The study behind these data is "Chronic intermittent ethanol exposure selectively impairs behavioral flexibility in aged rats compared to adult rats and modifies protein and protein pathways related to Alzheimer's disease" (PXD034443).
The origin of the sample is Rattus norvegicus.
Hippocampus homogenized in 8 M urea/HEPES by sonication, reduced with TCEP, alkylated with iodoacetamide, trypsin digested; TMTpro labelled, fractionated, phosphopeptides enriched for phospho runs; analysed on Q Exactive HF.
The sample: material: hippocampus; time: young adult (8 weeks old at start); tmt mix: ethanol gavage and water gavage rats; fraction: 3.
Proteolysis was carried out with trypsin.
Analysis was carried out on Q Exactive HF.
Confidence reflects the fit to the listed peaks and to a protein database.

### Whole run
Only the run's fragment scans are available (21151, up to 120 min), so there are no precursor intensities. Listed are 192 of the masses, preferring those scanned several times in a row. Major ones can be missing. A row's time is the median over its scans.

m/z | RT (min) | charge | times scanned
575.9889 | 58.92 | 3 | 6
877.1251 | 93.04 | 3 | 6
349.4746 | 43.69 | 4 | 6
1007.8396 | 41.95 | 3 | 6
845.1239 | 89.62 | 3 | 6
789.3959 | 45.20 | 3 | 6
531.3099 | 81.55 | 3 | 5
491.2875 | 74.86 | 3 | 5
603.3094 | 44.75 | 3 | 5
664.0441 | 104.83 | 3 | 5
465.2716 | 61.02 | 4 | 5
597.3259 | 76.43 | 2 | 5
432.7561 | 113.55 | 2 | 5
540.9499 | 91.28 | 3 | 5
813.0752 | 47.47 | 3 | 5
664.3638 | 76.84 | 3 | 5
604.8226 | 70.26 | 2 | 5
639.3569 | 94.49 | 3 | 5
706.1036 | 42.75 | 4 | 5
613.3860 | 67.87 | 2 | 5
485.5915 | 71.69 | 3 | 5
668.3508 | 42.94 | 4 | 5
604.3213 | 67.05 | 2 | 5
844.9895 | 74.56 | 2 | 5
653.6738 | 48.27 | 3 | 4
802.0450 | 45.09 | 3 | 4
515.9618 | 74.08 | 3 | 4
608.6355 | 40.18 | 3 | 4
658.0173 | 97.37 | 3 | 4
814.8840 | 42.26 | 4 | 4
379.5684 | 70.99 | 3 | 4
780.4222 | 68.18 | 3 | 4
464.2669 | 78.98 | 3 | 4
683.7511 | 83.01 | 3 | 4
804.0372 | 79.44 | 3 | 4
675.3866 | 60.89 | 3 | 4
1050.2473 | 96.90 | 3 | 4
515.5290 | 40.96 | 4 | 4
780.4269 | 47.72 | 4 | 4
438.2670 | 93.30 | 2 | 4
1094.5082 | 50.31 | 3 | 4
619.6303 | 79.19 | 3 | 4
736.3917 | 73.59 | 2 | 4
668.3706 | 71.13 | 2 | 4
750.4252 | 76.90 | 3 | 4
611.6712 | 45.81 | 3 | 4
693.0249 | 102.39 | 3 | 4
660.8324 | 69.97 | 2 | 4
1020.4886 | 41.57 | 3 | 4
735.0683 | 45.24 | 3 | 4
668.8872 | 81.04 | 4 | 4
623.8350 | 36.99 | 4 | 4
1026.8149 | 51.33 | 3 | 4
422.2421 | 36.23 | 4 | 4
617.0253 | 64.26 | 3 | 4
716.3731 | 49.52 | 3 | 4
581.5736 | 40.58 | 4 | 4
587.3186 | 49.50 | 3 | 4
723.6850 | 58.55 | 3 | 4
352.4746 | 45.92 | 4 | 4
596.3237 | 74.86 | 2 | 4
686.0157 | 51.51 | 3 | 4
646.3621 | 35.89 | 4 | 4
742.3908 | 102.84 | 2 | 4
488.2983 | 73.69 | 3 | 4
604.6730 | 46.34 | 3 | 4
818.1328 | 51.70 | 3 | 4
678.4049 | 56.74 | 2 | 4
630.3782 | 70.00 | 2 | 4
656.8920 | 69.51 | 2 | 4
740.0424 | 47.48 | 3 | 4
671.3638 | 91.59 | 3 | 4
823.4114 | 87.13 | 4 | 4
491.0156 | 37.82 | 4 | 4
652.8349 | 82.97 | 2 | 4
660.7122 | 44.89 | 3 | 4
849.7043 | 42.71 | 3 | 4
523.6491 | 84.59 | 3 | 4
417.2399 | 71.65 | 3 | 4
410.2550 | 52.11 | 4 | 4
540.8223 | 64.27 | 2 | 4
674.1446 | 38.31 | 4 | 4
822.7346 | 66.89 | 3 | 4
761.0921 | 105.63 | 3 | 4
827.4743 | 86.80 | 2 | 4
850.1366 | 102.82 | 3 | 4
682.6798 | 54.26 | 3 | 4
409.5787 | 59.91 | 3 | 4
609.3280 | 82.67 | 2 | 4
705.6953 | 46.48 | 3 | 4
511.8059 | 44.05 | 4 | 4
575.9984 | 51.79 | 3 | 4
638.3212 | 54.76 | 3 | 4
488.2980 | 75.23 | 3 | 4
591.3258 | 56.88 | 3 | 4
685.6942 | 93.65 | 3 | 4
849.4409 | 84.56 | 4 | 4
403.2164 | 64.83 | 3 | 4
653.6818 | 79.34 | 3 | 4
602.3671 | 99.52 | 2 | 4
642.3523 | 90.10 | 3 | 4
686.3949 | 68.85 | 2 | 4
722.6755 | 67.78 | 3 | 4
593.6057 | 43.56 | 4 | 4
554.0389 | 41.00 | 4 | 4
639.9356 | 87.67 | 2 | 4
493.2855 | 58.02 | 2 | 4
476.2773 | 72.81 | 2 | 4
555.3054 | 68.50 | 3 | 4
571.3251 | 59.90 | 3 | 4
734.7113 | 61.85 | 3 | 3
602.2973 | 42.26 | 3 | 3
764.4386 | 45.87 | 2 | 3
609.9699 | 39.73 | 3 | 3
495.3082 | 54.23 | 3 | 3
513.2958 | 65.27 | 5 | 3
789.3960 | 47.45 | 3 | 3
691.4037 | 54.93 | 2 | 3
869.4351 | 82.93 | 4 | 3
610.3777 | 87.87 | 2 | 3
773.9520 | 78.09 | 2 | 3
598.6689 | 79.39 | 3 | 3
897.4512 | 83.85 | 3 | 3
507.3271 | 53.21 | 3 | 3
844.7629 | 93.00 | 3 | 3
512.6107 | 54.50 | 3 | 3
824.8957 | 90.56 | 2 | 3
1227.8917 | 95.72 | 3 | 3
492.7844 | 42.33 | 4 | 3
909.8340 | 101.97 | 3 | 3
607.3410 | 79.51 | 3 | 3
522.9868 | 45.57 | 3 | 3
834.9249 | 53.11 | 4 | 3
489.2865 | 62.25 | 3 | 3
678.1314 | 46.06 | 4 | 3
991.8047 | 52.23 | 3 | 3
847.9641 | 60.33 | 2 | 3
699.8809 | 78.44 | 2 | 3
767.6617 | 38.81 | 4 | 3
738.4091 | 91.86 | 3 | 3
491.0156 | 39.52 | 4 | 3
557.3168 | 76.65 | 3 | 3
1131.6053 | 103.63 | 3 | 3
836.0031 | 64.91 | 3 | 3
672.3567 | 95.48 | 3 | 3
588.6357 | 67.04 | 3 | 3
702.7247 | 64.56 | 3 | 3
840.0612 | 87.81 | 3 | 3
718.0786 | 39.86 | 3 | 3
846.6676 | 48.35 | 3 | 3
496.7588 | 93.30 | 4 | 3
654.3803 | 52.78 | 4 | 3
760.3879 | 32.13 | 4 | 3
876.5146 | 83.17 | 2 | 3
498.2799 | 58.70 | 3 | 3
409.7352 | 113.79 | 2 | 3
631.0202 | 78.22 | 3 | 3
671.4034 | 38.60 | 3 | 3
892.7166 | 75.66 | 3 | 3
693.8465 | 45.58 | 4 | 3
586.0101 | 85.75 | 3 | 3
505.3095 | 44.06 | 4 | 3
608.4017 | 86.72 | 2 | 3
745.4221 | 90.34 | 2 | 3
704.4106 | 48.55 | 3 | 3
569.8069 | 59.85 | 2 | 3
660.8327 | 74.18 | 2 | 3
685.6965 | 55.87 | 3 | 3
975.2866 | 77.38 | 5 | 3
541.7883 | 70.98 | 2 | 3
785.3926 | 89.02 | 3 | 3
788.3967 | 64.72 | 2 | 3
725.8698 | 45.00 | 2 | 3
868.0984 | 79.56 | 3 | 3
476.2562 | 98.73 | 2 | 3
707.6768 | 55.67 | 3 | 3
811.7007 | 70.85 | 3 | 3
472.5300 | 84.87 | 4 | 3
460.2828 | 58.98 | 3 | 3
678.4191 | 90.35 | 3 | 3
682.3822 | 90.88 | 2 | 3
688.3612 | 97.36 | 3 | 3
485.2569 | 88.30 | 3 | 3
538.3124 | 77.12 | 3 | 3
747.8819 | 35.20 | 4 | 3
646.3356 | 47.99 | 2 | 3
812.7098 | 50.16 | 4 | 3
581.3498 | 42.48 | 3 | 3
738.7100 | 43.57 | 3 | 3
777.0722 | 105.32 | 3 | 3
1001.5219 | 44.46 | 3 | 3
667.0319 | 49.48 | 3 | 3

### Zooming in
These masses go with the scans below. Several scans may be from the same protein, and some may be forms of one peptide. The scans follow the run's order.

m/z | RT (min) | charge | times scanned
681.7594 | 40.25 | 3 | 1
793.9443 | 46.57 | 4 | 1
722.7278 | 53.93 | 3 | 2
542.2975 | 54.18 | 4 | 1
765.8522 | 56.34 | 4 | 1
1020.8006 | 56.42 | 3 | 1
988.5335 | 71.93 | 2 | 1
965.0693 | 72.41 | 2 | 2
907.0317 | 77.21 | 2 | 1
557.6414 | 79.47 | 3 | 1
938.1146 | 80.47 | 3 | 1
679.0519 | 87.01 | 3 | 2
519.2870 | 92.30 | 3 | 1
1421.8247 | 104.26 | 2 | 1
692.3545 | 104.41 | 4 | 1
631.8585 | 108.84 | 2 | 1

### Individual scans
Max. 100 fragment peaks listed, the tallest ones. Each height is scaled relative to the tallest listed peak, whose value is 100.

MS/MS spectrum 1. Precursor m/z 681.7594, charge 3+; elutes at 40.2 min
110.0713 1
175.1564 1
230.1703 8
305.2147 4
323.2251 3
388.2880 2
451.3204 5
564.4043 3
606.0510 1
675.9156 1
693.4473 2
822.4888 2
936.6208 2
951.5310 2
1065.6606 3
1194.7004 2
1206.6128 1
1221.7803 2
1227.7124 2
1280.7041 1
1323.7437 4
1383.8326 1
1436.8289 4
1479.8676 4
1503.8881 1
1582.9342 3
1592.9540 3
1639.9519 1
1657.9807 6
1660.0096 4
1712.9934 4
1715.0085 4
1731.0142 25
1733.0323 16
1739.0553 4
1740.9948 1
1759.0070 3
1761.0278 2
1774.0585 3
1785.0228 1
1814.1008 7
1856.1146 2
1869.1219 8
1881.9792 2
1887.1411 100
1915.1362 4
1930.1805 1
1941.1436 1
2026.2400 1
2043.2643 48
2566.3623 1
Best hit: LNK(+304.21)K(+304.21)EEELK(+304.21) - 0.90
From: Gap junction alpha-1 protein (Gja1, P08050)
Peaks accounted for: intact tag (305.2147), y1+ (451.3204), y2+ (564.4043), y7+++ (606.0510), b6++ (675.9156), y3+ (693.4473), y4+ (822.4888), y5+ (951.5310), b5+ (1221.7803), y6+ (1383.8326), b7+ (1479.8676), b8+ (1592.9540), y8+ (1930.1805), p+ (2043.2643)

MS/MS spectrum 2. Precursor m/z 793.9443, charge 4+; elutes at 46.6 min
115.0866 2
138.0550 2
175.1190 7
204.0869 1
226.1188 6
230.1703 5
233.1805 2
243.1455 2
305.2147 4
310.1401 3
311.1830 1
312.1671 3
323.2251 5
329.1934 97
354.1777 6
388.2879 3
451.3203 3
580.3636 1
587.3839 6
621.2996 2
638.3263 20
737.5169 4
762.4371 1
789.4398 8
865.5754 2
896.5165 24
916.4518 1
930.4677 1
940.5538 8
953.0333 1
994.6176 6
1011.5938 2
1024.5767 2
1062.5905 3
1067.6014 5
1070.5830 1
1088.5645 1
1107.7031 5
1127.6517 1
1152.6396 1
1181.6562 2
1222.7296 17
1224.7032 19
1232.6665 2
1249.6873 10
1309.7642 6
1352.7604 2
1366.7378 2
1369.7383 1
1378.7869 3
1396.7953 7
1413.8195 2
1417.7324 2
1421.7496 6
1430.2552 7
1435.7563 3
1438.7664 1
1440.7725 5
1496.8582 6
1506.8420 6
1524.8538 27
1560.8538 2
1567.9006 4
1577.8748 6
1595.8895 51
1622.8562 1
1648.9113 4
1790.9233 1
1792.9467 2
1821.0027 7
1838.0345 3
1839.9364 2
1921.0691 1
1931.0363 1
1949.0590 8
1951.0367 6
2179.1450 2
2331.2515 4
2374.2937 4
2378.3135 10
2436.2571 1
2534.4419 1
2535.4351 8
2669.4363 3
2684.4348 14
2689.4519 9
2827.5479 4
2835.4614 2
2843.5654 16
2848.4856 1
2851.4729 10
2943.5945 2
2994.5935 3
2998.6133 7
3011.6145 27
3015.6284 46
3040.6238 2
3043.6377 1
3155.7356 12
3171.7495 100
Best hit: (+304.21)-K(+304.21)QELDSSQAPQQPGK(+304.21)PPDPGR - 0.99
From: Protein piccolo (Pclo, Q9JKS6)
Peaks accounted for: y1+ (175.1190), internal PQ (226.1188), intact tag (305.2147), internal PPD (310.1401), y3-H2O+ (311.1830), y3-NH3+ (312.1671), y3+ (329.1934), internal PQQ (354.1777), internal PGK(+304.21) (587.3839), y6-NH3+ (621.2996), y6+ (638.3263), b1+ (737.5169), y12++ (789.4398), b2+ (865.5754), internal PGK(+304.21)PPD (896.5165), internal PQQPGK(+304.21) (940.5538), b3+ (994.6176), b4+ (1107.7031), y8+ (1127.6517), b5+ (1222.7296), y9+ (1224.7032), b6+ (1309.7642), y10+ (1352.7604), b7-H2O+ (1378.7869), b7+ (1396.7953), a8+ (1496.8582), b8-H2O+ (1506.8420), b8+ (1524.8538), y12-NH3+ (1560.8538), a9+ (1567.9006), y12+ (1577.8748), b9+ (1595.8895), y13+ (1648.9113), b11+ (1821.0027), a12+ (1921.0691), b12-H2O+ (1931.0363), b12+ (1949.0590), y16+ (1951.0367), y18+ (2179.1450), y20+ (2436.2571), b15+ (2535.4351), b18-NH3+ (2827.5479)

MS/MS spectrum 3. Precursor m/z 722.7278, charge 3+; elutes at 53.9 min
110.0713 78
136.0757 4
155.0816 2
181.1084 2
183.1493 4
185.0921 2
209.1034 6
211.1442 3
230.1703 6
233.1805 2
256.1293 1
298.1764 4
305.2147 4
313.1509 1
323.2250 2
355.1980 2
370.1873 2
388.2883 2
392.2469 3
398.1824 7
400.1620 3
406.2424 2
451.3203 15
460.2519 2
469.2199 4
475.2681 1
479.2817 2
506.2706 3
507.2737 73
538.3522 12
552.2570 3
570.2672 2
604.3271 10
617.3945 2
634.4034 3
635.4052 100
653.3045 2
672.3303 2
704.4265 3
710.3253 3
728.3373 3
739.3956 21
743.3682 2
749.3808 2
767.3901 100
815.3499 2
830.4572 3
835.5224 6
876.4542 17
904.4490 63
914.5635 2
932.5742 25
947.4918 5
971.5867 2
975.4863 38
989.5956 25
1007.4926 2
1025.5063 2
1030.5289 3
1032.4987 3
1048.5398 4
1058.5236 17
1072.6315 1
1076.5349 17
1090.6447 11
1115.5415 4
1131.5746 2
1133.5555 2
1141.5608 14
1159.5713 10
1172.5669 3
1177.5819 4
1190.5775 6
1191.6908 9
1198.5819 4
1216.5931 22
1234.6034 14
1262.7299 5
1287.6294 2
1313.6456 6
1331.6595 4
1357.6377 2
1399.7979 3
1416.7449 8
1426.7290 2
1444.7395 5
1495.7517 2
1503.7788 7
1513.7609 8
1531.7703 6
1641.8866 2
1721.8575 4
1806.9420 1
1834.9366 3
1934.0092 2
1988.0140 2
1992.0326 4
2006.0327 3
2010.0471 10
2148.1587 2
Best hit: (+304.21)-SDPYHATTGPLSPSK(+304.21) - 0.99
From: Gap junction alpha-1 protein (Gja1, P08050)
Peaks accounted for: imm H (110.0713), imm Y (136.0757), internal GP (155.0816), internal HA-CO (181.1084), internal PL-CO (183.1493), internal SP (185.0921), internal HA (209.1034), internal PL (211.1442), internal TGP (256.1293), internal PLS (298.1764), intact tag (305.2147), internal GPLS (355.1980), b1+ (392.2469), internal PYH (398.1824), y1+ (451.3203), internal PYHA (469.2199), a2+ (479.2817), b2+ (507.2737), y2+ (538.3522), internal PYHAT (570.2672), b3+ (604.3271), y3-H2O+ (617.3945), y3+ (635.4052), y4-H2O+ (704.4265), a4+ (739.3956), b4-H2O+ (749.3808), b4+ (767.3901), y13++ (830.4572), y5+ (835.5224), a5+ (876.4542), b5+ (904.4490), y6-H2O+ (914.5635), y6+ (932.5742), a6+ (947.4918), y7-H2O+ (971.5867), b6+ (975.4863), y7+ (989.5956), a7+ (1048.5398), b7-H2O+ (1058.5236), y8-H2O+ (1072.6315), b7+ (1076.5349), y8+ (1090.6447), b8-H2O+ (1159.5713), b8+ (1177.5819), y9+ (1191.6908), b9-H2O+ (1216.5931), b9+ (1234.6034), y10+ (1262.7299), b10-H2O+ (1313.6456), b10+ (1331.6595), y11+ (1399.7979), a11+ (1416.7449), b11-H2O+ (1426.7290), b11+ (1444.7395), a12+ (1503.7788), b12-H2O+ (1513.7609), b12+ (1531.7703), y13-H2O+ (1641.8866)

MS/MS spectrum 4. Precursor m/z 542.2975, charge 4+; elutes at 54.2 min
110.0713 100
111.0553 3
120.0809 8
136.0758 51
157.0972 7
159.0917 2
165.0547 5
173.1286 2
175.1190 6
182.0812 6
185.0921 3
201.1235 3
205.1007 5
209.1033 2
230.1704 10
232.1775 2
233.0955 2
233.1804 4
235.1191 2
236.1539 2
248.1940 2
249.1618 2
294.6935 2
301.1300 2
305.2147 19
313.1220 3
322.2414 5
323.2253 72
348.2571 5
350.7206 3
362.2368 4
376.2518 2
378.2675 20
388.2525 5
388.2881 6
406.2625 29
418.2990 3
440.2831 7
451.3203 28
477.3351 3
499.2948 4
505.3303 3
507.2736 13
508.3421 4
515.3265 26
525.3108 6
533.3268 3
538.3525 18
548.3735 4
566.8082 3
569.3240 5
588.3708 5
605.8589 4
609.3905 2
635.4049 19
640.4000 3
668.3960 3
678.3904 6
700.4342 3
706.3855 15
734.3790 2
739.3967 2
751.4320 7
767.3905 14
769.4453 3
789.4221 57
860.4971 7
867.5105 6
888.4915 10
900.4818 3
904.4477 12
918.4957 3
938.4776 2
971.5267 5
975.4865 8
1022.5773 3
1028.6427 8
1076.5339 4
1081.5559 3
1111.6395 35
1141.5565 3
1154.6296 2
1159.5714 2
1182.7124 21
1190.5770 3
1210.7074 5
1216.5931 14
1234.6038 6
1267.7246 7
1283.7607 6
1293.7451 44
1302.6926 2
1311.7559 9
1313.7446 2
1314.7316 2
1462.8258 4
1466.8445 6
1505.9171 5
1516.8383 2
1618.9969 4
Same neutral mass as scan 3, in a different charge state and at about the same time. The peaks in common include scan 3's b4+, b5+, b6+, b7+, b9+, y1+, y2+ and y3+.
Best hit: (+304.21)-SDPYHATTGPLSPSK(+304.21) - 0.99
From: Gap junction alpha-1 protein (Gja1, P08050)
Peaks accounted for: imm H (110.0713), imm Y (136.0758), intact tag (305.2147), y1+ (451.3203), b2+ (507.2736), y2+ (538.3525), y3+ (635.4049), a4+ (739.3967), b4+ (767.3905), b5+ (904.4477), b6+ (975.4865), b7+ (1076.5339), b8-H2O+ (1159.5714), b9-H2O+ (1216.5931), b9+ (1234.6038)

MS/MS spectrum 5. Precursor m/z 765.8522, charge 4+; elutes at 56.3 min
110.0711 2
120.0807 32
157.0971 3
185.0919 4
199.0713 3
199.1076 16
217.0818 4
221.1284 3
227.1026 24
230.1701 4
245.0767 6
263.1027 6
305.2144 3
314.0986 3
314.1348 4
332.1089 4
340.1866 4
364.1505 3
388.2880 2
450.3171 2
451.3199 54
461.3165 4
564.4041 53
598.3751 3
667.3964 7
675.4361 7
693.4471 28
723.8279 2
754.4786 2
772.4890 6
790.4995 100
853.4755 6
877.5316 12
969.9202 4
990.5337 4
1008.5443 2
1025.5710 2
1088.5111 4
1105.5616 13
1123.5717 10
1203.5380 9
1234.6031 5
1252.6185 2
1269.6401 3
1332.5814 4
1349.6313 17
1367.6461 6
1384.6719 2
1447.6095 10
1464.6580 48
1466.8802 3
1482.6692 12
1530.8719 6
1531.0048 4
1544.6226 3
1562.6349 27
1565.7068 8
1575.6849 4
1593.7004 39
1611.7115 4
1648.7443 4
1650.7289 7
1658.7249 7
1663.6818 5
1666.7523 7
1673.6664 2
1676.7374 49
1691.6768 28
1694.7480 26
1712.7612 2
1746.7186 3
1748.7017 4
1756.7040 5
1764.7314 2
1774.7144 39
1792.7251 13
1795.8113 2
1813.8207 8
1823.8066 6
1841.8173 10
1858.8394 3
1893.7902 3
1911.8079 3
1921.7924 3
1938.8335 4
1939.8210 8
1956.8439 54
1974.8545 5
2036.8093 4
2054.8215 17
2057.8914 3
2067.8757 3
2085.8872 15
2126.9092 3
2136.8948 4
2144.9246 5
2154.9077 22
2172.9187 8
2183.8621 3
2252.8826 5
Best hit: (+304.21)-RHS(+79.97)WHDEDDETFDESPELK(+304.21) - 0.95
From: Protein piccolo (Pclo, Q9JKS6)
Peaks accounted for: imm H (110.0711), imm F (120.0807), internal SP-CO (157.0971), internal SP (185.0919), internal ES-H2O (199.0713), internal PE-CO (199.1076), internal ES (217.0818), internal PE (227.1026), internal DE (245.0767), internal FD (263.1027), intact tag (305.2144), internal DES-H2O (314.0986), internal ESP (314.1348), internal DES (332.1089), internal PEL (340.1866), internal TFD (364.1505), y1+ (451.3199), b1+ (461.3165), y2+ (564.4041), b2+ (598.3751), b3-H3PO4+ (667.3964), y3-H2O+ (675.4361), y3+ (693.4471), y4-H2O+ (772.4890), y4+ (790.4995), b4-H3PO4+ (853.4755), y5+ (877.5316), b5-H3PO4+ (990.5337), b5+ (1088.5111), b6-H3PO4+ (1105.5616), b6+ (1203.5380), b7-H3PO4+ (1234.6031), b7+ (1332.5814), b8-H3PO4+ (1349.6313), b8+ (1447.6095), b9-H3PO4+ (1464.6580), b9-H2O+ (1544.6226), b9+ (1562.6349), b10-H3PO4+ (1593.7004), a10+ (1663.6818), b10-H2O+ (1673.6664), b10+ (1691.6768), b11-H3PO4+ (1694.7480), a11+ (1764.7314), b11-H2O+ (1774.7144), b11+ (1792.7251), b12-H3PO4+ (1841.8173), b12-H2O+ (1921.7924), b13-H3PO4+ (1956.8439), b13-H2O+ (2036.8093), b13+ (2054.8215), b14-H3PO4+ (2085.8872), b15-H3PO4+ (2172.9187), b14+ (2183.8621), b15-H2O+ (2252.8826)

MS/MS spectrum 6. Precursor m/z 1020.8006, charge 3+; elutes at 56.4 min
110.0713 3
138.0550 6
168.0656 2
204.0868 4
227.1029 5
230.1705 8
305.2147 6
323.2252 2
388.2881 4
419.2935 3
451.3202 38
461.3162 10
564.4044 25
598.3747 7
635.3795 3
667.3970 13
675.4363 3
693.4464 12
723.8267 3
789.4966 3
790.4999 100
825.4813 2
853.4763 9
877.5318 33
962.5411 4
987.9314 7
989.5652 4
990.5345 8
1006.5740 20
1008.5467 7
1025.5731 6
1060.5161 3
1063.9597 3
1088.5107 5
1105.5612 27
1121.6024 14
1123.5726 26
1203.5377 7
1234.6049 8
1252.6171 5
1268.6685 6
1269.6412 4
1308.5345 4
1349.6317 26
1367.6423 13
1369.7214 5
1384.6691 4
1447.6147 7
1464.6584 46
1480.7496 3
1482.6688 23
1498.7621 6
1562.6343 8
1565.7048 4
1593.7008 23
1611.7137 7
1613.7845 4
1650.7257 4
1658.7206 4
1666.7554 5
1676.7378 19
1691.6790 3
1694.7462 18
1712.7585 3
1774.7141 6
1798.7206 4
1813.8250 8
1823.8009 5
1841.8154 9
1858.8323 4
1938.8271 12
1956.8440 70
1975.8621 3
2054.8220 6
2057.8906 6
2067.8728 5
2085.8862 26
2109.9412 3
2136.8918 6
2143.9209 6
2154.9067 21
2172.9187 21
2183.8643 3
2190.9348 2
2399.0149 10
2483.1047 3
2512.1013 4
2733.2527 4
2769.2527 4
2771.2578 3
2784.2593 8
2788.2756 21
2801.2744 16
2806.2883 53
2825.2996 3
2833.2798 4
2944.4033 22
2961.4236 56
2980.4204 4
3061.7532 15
The same neutral mass as scan 5, at another charge and at about the same time. Shared peaks include scan 5's b10+, b13+, b14+, y1+, y2+, y3+, y4+ and y5+.
Best hit: (+304.21)-RHS(+79.97)WHDEDDETFDESPELK(+304.21) - 0.95
From: Protein piccolo (Pclo, Q9JKS6)
Peaks accounted for: imm H (110.0713), internal PE (227.1029), intact tag (305.2147), y1+ (451.3202), b1+ (461.3162), y2+ (564.4044), b2+ (598.3747), b3-H3PO4+ (667.3970), y3-H2O+ (675.4363), y3+ (693.4464), y4+ (790.4999), b4-H3PO4+ (853.4763), y5+ (877.5318), b5-H3PO4+ (990.5345), y6+ (1006.5740), a5+ (1060.5161), b5+ (1088.5107), b6-H3PO4+ (1105.5612), y7+ (1121.6024), b6+ (1203.5377), b7-H3PO4+ (1234.6049), y8+ (1268.6685), b8-H3PO4+ (1349.6317), y9+ (1369.7214), b8+ (1447.6147), b9-H3PO4+ (1464.6584), y10-H2O+ (1480.7496), y10+ (1498.7621), b9+ (1562.6343), b10-H3PO4+ (1593.7008), y11+ (1613.7845), b10+ (1691.6790), b11-H3PO4+ (1694.7462), b11-H2O+ (1774.7141), b12-H3PO4+ (1841.8154), b13-H3PO4+ (1956.8440), b13+ (2054.8220), b14-H3PO4+ (2085.8862), y15+ (2109.9412), b15-H3PO4+ (2172.9187), b14+ (2183.8643), b17-H3PO4+ (2399.0149), b18-H3PO4+ (2512.1013)

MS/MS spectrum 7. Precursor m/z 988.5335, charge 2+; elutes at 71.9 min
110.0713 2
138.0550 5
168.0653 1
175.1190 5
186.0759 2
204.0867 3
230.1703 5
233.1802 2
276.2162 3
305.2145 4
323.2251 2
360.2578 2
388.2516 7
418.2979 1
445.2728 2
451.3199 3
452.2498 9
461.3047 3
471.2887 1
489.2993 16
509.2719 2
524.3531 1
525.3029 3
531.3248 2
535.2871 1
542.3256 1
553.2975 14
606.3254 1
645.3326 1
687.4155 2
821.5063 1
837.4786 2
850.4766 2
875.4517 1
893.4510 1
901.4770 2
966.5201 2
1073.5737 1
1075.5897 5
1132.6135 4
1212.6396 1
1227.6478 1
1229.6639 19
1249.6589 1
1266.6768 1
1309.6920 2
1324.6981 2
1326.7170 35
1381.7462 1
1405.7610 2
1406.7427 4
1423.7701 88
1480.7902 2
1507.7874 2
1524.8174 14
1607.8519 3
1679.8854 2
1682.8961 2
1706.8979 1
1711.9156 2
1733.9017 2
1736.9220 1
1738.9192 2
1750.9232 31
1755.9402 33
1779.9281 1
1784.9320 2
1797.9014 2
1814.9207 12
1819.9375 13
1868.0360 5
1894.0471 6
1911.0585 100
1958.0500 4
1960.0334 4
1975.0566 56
Best hit: (+304.21)-M(+15.99)TPPPGPQYGVGSVLR - 0.99
From: a variant or close relative of Protein piccolo (Pclo, Q9JKS6)
Peaks accounted for: y1+ (175.1190), intact tag (305.2145), b1+ (452.2498), b2-CH4SO+ (489.2993), a2+ (525.3029), y5+ (531.3248), b2-H2O+ (535.2871), b2+ (553.2975), y12-H2O++ (606.3254), y7+ (687.4155), b6-CH4SO+ (837.4786), y8+ (850.4766), b6+ (901.4770), y10+ (1075.5897), y11+ (1132.6135), y12-NH3+ (1212.6396), y12+ (1229.6639), y13-NH3+ (1309.6920), y13+ (1326.7170), b11-CH4SO+ (1381.7462), y14-H2O+ (1405.7610), y14-NH3+ (1406.7427), y14+ (1423.7701), y15-NH3+ (1507.7874), y15+ (1524.8174), b15-NH3+ (1784.9320)

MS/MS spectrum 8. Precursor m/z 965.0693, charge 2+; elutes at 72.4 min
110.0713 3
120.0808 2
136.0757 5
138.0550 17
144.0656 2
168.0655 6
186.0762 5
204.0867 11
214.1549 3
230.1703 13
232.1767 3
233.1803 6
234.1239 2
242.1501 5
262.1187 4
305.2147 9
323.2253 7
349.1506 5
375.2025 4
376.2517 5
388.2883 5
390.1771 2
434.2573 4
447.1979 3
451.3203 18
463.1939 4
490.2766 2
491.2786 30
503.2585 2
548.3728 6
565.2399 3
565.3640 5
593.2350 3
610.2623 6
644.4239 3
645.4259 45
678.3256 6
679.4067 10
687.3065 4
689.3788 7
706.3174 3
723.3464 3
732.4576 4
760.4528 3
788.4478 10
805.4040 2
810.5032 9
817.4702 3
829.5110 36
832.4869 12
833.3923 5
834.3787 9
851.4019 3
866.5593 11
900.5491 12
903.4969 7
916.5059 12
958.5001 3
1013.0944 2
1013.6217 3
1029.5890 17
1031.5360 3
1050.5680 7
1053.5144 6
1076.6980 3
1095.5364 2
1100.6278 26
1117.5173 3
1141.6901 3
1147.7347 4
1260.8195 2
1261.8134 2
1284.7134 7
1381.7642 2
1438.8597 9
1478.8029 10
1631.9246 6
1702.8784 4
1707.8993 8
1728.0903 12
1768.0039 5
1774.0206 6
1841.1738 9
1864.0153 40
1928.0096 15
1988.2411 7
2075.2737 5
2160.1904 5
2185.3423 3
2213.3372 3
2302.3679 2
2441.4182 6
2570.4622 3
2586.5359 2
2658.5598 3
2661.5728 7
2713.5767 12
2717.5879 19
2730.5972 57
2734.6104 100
Best hit: (+304.21)-ADPTVQLAPSPPK(+304.21) - 0.99
From: Protein piccolo (Pclo, Q9JKS6)
Peaks accounted for: intact tag (305.2147), b1+ (376.2517), y1+ (451.3203), b2+ (491.2786), y2+ (548.3728), y3+ (645.4259), b4+ (689.3788), y4+ (732.4576), a5+ (760.4528), b5+ (788.4478), y5+ (829.5110), y6+ (900.5491), b6+ (916.5059), b7+ (1029.5890), b8+ (1100.6278), y8+ (1141.6901), b10+ (1284.7134), b11+ (1381.7642), y11+ (1438.8597)

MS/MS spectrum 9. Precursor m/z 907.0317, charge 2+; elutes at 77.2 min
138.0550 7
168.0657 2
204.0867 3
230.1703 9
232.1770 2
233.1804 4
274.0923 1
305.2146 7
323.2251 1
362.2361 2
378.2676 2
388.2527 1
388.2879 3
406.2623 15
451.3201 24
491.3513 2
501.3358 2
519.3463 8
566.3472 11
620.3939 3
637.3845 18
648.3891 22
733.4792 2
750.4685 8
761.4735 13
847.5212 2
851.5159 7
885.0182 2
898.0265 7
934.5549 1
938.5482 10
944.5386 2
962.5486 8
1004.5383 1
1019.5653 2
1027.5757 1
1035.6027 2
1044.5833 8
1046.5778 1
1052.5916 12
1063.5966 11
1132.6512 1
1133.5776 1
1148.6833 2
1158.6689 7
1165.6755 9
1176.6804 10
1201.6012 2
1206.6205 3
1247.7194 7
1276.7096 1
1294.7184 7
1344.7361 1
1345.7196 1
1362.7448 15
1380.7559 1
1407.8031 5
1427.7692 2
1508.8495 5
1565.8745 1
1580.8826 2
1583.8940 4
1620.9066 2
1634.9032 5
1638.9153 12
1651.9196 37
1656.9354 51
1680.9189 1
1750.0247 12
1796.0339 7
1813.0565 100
Best hit: (+304.21)-TIELNSTIADK(+304.21) - 0.99
From: Protein piccolo (Pclo, Q9JKS6)
Peaks accounted for: intact tag (305.2146), a1+ (378.2676), b1+ (406.2623), y1+ (451.3201), a2+ (491.3513), b2-H2O+ (501.3358), b2+ (519.3463), y2+ (566.3472), a3+ (620.3939), y3+ (637.3845), b3+ (648.3891), a4+ (733.4792), y4+ (750.4685), b4+ (761.4735), y5+ (851.5159), p-H2O++ (898.0265), a6+ (934.5549), y6+ (938.5482), b6-H2O+ (944.5386), b6+ (962.5486), a7+ (1035.6027), b7-NH3+ (1046.5778), y7+ (1052.5916), b7+ (1063.5966), a8+ (1148.6833), b8-H2O+ (1158.6689), y8+ (1165.6755), b8+ (1176.6804), b9+ (1247.7194), y9-H2O+ (1276.7096), y9+ (1294.7184), b10-H2O+ (1344.7361), b10-NH3+ (1345.7196), b10+ (1362.7448), y10+ (1407.8031), p+ (1813.0565)

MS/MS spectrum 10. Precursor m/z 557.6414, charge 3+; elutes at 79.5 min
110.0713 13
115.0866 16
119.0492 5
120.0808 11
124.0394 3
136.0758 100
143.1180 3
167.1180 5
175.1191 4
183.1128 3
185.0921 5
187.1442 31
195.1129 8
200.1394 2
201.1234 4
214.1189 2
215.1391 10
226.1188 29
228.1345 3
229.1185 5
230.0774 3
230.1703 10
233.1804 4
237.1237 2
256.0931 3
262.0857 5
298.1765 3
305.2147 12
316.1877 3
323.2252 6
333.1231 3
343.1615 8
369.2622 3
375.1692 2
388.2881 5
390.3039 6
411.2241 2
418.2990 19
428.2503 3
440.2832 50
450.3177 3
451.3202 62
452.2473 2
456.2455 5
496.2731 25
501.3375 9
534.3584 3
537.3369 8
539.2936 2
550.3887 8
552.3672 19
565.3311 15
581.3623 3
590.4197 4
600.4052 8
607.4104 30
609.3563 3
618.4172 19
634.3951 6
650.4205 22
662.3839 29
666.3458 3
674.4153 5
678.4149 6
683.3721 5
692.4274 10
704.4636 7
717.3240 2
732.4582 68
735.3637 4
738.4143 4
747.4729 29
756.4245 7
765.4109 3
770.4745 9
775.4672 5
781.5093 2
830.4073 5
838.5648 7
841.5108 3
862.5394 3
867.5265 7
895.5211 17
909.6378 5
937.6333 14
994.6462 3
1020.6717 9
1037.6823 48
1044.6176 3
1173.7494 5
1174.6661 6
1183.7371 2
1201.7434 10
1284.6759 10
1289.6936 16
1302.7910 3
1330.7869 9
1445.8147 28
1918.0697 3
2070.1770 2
Best hit: LDNLLNM(+15.99)AYGVK(+304.21) - 0.99
From: ELAV-like protein 4 (Elavl4, O09032) (or a close relative)
Peaks accounted for: imm Y (136.0758), a2+ (201.1234), b2+ (229.1185), intact tag (305.2147), internal NM(+15.99)A (333.1231), b3+ (343.1615), internal LNM(+15.99) (375.1692), a4+ (428.2503), y1+ (451.3202), b4+ (456.2455), y2+ (550.3887), y3+ (607.4104), b6-NH3+ (666.3458), b6+ (683.3721), y4+ (770.4745), b7+ (830.4073), y5+ (841.5108)

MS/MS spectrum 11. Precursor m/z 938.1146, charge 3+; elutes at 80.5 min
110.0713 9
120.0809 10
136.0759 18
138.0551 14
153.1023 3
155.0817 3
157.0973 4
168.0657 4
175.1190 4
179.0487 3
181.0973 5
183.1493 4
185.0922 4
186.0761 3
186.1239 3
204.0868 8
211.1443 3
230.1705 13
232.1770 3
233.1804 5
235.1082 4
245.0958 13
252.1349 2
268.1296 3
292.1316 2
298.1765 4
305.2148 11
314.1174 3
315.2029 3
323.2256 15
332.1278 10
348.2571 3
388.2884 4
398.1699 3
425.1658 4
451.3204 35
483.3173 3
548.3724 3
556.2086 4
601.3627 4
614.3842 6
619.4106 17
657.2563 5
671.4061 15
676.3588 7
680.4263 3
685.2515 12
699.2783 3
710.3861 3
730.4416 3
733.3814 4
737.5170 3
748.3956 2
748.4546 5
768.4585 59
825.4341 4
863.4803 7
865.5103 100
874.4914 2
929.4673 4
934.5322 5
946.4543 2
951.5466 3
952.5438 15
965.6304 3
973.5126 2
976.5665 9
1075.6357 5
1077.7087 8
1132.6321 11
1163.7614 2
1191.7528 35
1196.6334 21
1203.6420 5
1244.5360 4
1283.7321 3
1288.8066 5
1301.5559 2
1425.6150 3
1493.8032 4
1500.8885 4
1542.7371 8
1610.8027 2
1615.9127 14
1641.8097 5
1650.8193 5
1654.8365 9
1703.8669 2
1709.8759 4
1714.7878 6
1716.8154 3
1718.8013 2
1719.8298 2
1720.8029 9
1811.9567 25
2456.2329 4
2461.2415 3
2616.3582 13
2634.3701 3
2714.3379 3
Best hit: YAYFNGC(+57.02)SSPTAPLSPM(+15.99)SPPGYK(+304.21) - 0.75 / YAYFNGC(+57.02)SSPTAPLSP(+15.99)MSPPGYK(+304.21) - 0.15
Too few site-determining ions to place the modification firmly.
From: Gap junction alpha-1 protein (Gja1, P08050)
Fragments explained for the leading candidate: imm F (120.0809), imm Y (136.0759), b2+ (235.1082), internal PPG (252.1349), internal PLS (298.1765), intact tag (305.2148), internal SPM(+15.99)-H2O (314.1174), internal SPM(+15.99) (332.1278), b3+ (398.1699), y1+ (451.3204), y2+ (614.3842), y3+ (671.4061), b6-NH3+ (699.2783), y4+ (768.4585), y5+ (865.5103), y6-H2O+ (934.5322), y6+ (952.5438), y8-CH4SO+ (1132.6321), y8+ (1196.6334), y11+ (1493.8032)

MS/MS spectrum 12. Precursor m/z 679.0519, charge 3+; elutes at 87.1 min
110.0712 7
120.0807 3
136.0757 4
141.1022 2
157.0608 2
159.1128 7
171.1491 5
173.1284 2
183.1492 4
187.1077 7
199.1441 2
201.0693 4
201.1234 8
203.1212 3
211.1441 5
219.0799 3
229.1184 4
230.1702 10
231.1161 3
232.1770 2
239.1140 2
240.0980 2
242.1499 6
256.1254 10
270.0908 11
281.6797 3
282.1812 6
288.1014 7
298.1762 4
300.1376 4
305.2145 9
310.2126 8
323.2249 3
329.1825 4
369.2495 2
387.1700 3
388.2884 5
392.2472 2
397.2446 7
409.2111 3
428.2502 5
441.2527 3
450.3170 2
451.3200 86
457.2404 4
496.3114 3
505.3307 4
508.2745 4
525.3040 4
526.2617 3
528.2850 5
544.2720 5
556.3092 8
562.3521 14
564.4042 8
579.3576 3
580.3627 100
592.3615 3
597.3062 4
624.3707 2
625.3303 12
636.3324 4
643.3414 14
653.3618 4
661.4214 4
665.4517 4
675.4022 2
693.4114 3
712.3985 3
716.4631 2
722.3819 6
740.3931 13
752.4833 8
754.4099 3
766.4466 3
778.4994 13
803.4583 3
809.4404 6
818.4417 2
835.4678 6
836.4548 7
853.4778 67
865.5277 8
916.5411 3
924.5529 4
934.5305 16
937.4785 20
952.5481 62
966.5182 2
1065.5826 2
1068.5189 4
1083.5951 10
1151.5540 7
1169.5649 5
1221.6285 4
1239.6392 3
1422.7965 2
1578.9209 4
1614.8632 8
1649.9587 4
Best hit: VSLQQSPLVMSSVVEK(+304.21) - 0.99
From: Protein piccolo (Pclo, Q9JKS6)
Peaks accounted for: a2+ (159.1128), internal VV-CO (171.1491), internal SL-CO (173.1284), internal PL-CO (183.1492), b2+ (187.1077), internal VV (199.1441), internal MS-H2O (201.0693), internal SL (201.1234), internal VM-CO (203.1212), internal PL (211.1441), internal MS (219.0799), internal VE (229.1184), internal VM (231.1161), internal LQ (242.1499), y2-H2O++ (281.6797), b3-H2O+ (282.1812), internal SPL (298.1762), intact tag (305.2145), internal PLV (310.2126), internal SLQ (329.1825), internal SPLV (397.2446), b4+ (428.2502), internal PLVM (441.2527), y1+ (451.3200), internal SLQQ (457.2404), internal PLVMS (528.2850), b5+ (556.3092), y2-H2O+ (562.3521), y2+ (580.3627), b6-H2O+ (625.3303), b6+ (643.3414), y3-H2O+ (661.4214), a7+ (712.3985), b7-H2O+ (722.3819), b7+ (740.3931), y4+ (778.4994), b8-H2O+ (835.4678), b8-NH3+ (836.4548), b8+ (853.4778), y5+ (865.5277), a9+ (924.5529), b9-H2O+ (934.5305), b9+ (952.5481), b10-H2O+ (1065.5826), b10+ (1083.5951), b12-H2O+ (1239.6392)

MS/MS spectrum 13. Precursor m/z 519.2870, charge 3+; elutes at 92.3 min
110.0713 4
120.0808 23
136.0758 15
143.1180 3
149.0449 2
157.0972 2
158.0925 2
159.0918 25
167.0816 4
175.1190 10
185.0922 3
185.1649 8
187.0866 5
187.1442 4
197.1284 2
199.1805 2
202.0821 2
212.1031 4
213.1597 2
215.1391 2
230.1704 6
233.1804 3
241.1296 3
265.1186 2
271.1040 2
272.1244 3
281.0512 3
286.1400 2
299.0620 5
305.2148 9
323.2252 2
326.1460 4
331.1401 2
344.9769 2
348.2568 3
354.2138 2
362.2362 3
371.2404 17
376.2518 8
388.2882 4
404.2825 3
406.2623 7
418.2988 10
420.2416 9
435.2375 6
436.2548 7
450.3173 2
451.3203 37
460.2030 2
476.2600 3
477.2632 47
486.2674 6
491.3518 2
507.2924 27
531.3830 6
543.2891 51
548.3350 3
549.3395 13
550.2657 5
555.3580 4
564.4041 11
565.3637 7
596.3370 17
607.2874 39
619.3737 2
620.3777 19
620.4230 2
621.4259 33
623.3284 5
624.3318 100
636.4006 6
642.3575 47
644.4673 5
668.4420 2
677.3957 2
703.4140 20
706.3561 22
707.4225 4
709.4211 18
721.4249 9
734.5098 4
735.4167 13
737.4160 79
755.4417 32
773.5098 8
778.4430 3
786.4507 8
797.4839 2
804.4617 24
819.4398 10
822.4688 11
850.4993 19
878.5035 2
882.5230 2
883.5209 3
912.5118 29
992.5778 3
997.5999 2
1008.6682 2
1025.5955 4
Best hit: (+304.21)-GDFILVGDLM(+15.99)R - 0.99
From: DNA damage-binding protein 1 (Ddb1, Q9ESW0)
Peaks accounted for: imm F (120.0808), y1-NH3+ (158.0925), y1+ (175.1190), internal VGD (272.1244), internal GDL (286.1400), intact tag (305.2148), b1+ (362.2362), y3-CH4SO+ (371.2404), y3+ (435.2375), b2+ (477.2632), y4-CH4SO+ (486.2674), y5-CH4SO+ (543.2891), y4+ (550.2657), a3+ (596.3370), y5+ (607.2874), b3+ (624.3318), y6-CH4SO+ (642.3575), y6+ (706.3561), a4+ (709.4211), b4+ (737.4160), y7-CH4SO+ (755.4417), y7+ (819.4398), b5+ (850.4993)

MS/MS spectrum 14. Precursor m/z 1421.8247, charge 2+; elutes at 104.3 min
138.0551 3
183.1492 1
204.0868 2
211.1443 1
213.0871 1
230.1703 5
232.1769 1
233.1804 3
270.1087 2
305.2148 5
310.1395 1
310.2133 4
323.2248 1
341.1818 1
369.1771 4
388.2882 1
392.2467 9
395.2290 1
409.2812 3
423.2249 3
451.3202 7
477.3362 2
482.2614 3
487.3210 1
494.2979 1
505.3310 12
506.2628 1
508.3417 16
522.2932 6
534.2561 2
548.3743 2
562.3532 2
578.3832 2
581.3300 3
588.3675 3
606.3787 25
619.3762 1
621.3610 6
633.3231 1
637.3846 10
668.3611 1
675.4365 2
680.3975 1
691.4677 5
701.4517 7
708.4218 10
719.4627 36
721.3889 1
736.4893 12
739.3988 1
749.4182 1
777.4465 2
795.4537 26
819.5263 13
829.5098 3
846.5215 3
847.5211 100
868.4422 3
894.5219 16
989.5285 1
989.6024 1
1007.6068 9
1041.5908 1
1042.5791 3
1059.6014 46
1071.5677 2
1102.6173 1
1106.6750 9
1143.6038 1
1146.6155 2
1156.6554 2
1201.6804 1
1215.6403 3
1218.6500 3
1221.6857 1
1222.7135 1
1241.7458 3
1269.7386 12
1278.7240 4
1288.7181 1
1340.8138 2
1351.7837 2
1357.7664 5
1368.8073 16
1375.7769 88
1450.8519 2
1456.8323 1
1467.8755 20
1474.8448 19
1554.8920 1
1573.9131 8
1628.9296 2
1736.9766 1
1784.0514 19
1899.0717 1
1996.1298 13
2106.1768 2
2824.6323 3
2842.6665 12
Best hit: (+304.21)-SLTLQPDPIVVPGDVIVSAEGK(+304.21) - 0.99
From: Ganglioside GM2 activator (Gm2a, A0A8I6A5G9)
Peaks accounted for: internal PI-CO (183.1492), internal PI (211.1443), internal PD (213.0871), internal PGD (270.1087), intact tag (305.2148), internal PDP (310.1395), internal PIV (310.2133), internal VPGD (369.1771), b1+ (392.2467), internal PIVV (409.2812), internal PDPI (423.2249), y1+ (451.3202), a2+ (477.3362), internal PGDVI (482.2614), b2-H2O+ (487.3210), b2+ (505.3310), y2+ (508.3417), internal PDPIV (522.2932), a3+ (578.3832), internal PGDVIV (581.3300), b3-H2O+ (588.3675), b3+ (606.3787), y3-H2O+ (619.3762), internal PDPIVV (621.3610), y3+ (637.3846), a4+ (691.4677), b4-H2O+ (701.4517), y4+ (708.4218), b4+ (719.4627), y5-H2O+ (777.4465), y5+ (795.4537), a5+ (819.5263), b5-H2O+ (829.5098), b5+ (847.5211), y6+ (894.5219), y7-H2O+ (989.6024), y7+ (1007.6068), b7-H2O+ (1041.5908), b7-NH3+ (1042.5791), b7+ (1059.6014), y8+ (1106.6750), b8+ (1156.6554), a9+ (1241.7458), b9+ (1269.7386), y10+ (1278.7240), a10+ (1340.8138), b10-NH3+ (1351.7837), y11-H2O+ (1357.7664), b10+ (1368.8073), y11+ (1375.7769), b11-NH3+ (1450.8519), y12-H2O+ (1456.8323), b11+ (1467.8755), y12+ (1474.8448), y13+ (1573.9131), b14+ (1736.9766), y15+ (1784.0514), y16+ (1899.0717), y17+ (1996.1298), y18-H2O+ (2106.1768)

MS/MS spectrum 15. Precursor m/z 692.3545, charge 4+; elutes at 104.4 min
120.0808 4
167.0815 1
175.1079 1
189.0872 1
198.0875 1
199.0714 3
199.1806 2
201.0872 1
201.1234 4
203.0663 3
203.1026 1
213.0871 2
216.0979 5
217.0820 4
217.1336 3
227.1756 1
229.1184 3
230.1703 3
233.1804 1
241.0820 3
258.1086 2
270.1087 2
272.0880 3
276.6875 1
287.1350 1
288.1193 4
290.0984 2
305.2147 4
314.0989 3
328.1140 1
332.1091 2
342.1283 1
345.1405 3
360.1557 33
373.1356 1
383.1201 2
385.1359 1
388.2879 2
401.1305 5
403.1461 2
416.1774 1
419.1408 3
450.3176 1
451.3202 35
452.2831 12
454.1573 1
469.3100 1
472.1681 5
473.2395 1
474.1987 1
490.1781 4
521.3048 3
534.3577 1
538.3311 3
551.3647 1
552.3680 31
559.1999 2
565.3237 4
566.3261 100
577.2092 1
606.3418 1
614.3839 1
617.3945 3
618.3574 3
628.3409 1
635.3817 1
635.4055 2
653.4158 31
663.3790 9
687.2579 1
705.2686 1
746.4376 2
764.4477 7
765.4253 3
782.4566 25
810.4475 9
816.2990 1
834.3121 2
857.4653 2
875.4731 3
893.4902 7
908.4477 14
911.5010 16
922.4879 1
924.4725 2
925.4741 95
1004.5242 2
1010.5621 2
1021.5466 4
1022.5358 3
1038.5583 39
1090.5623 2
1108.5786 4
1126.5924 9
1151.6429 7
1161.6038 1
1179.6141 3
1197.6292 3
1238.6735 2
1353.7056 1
Best hit: (+304.21)-FNPFDLISDSEASQEETTK(+304.21) - 0.99
From: Protein piccolo (Pclo, Q9JKS6)
Peaks accounted for: imm F (120.0808), internal TT-CO (175.1079), internal SE-CO (189.0872), internal SQ-H2O (198.0875), internal SE-H2O (199.0714), internal LI-CO (199.1806), internal EA (201.0872), internal IS (201.1234), internal SD (203.0663), internal TT (203.1026), internal SQ (216.0979), internal SE (217.0820), internal LI (227.1756), internal DL (229.1184), internal QE (258.1086), internal SEA-H2O (270.1087), internal SDS-H2O (272.0880), y2++ (276.6875), internal ASQ (287.1350), internal SEA (288.1193), internal SDS (290.0984), intact tag (305.2147), internal DSE-H2O (314.0989), internal DSE (332.1091), internal SQE (345.1405), internal PFD (360.1557), internal DSEA (403.1461), internal EASQ (416.1774), internal SDSE (419.1408), y1+ (451.3202), b1+ (452.2831), internal PFDL (473.2395), internal NPFD (474.1987), y2-H2O+ (534.3577), a2+ (538.3311), y2+ (552.3680), b2+ (566.3261), a3+ (635.3817), y3-H2O+ (635.4055), y3+ (653.4158), b3+ (663.3790), y4-H2O+ (764.4477), y4-NH3+ (765.4253), y4+ (782.4566), b4+ (810.4475), y5-H2O+ (893.4902), b5-NH3+ (908.4477), y5+ (911.5010), b5+ (925.4741), a6+ (1010.5621), y6-NH3+ (1022.5358), b6+ (1038.5583), y7-H2O+ (1108.5786), y7+ (1126.5924), b7+ (1151.6429), y8-H2O+ (1179.6141), y8+ (1197.6292), b8+ (1238.6735), b9+ (1353.7056)

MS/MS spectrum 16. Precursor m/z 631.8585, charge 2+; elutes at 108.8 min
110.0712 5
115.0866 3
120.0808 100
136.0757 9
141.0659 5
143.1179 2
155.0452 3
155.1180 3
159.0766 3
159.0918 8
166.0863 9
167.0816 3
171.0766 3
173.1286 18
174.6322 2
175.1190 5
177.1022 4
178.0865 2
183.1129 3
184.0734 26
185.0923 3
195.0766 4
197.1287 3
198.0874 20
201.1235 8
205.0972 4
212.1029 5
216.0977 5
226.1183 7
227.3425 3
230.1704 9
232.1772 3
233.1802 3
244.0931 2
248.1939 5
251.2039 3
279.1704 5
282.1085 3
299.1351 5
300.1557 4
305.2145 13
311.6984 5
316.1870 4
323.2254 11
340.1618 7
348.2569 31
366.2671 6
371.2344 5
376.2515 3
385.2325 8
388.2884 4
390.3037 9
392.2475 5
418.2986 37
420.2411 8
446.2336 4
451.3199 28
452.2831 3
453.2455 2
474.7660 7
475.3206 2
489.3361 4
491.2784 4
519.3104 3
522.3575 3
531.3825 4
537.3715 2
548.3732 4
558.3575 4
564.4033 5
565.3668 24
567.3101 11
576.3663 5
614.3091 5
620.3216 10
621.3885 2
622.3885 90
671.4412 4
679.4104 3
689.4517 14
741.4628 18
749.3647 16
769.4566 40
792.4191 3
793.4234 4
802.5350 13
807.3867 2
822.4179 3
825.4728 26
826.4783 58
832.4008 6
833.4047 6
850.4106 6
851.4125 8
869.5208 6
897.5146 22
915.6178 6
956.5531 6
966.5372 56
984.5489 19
Best hit: (+304.21)-LFGFGASIF - 0.99
From: Protein piccolo (Pclo, Q9JKS6)
Peaks accounted for: imm F (120.0808), internal AS-H2O (141.0659), internal AS (159.0766), y1+ (166.0863), internal SI-CO (173.1286), internal FG-CO (177.1022), internal SI-H2O (183.1129), internal GAS-H2O (198.0874), internal SI (201.1235), internal FG (205.0972), internal GAS (216.0977), y2+ (279.1704), intact tag (305.2145), a1+ (390.3037), b1+ (418.2986), a2+ (537.3715), b2+ (565.3668), b3+ (622.3885), a4+ (741.4628), b4+ (769.4566), b5+ (826.4783), a6+ (869.5208), b6+ (897.5146), a7+ (956.5531), b7-H2O+ (966.5372), b7+ (984.5489)

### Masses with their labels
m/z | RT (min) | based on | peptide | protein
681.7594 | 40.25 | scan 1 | LNK(+304.21)K(+304.21)EEELK(+304.21) | Gja1
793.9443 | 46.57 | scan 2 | (+304.21)-K(+304.21)QELDSSQAPQQPGK(+304.21)PPDPGR | Pclo
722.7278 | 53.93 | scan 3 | (+304.21)-SDPYHATTGPLSPSK(+304.21) | Gja1
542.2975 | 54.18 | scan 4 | (+304.21)-SDPYHATTGPLSPSK(+304.21) | Gja1
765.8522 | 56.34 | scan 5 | (+304.21)-RHS(+79.97)WHDEDDETFDESPELK(+304.21) | Pclo
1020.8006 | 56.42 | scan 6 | (+304.21)-RHS(+79.97)WHDEDDETFDESPELK(+304.21) | Pclo
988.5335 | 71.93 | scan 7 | (+304.21)-M(+15.99)TPPPGPQYGVGSVLR | a variant or close relative of Pclo
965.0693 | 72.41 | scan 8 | (+304.21)-ADPTVQLAPSPPK(+304.21) | Pclo
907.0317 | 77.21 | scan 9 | (+304.21)-TIELNSTIADK(+304.21) | Pclo
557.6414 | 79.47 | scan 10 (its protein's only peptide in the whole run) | LDNLLNM(+15.99)AYGVK(+304.21) | Elavl4 (or a close relative) (rests on one peptide)
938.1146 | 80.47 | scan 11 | YAYFNGC(+57.02)SSPTAPLSPM(+15.99)SPPGYK(+304.21) (site uncertain) | Gja1
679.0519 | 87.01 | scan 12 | VSLQQSPLVMSSVVEK(+304.21) | Pclo
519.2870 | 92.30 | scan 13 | (+304.21)-GDFILVGDLM(+15.99)R | Ddb1
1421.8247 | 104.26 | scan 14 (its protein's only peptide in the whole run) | (+304.21)-SLTLQPDPIVVPGDVIVSAEGK(+304.21) | Gm2a (rests on one peptide)
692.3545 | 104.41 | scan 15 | (+304.21)-FNPFDLISDSEASQEETTK(+304.21) | Pclo
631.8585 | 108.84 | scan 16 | (+304.21)-LFGFGASIF | Pclo

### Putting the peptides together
- Scans 1, 3, 4 and 11: 3 peptides of Gap junction alpha-1 protein (Gja1, P08050). These scans cover residues 106-114, 244-258 and 265-287 of its 382 residues.
- Scans 2, 5, 6, 7, 8, 9, 12, 15 and 16: 8 peptides of Protein piccolo (Pclo, Q9JKS6) or of its close relatives.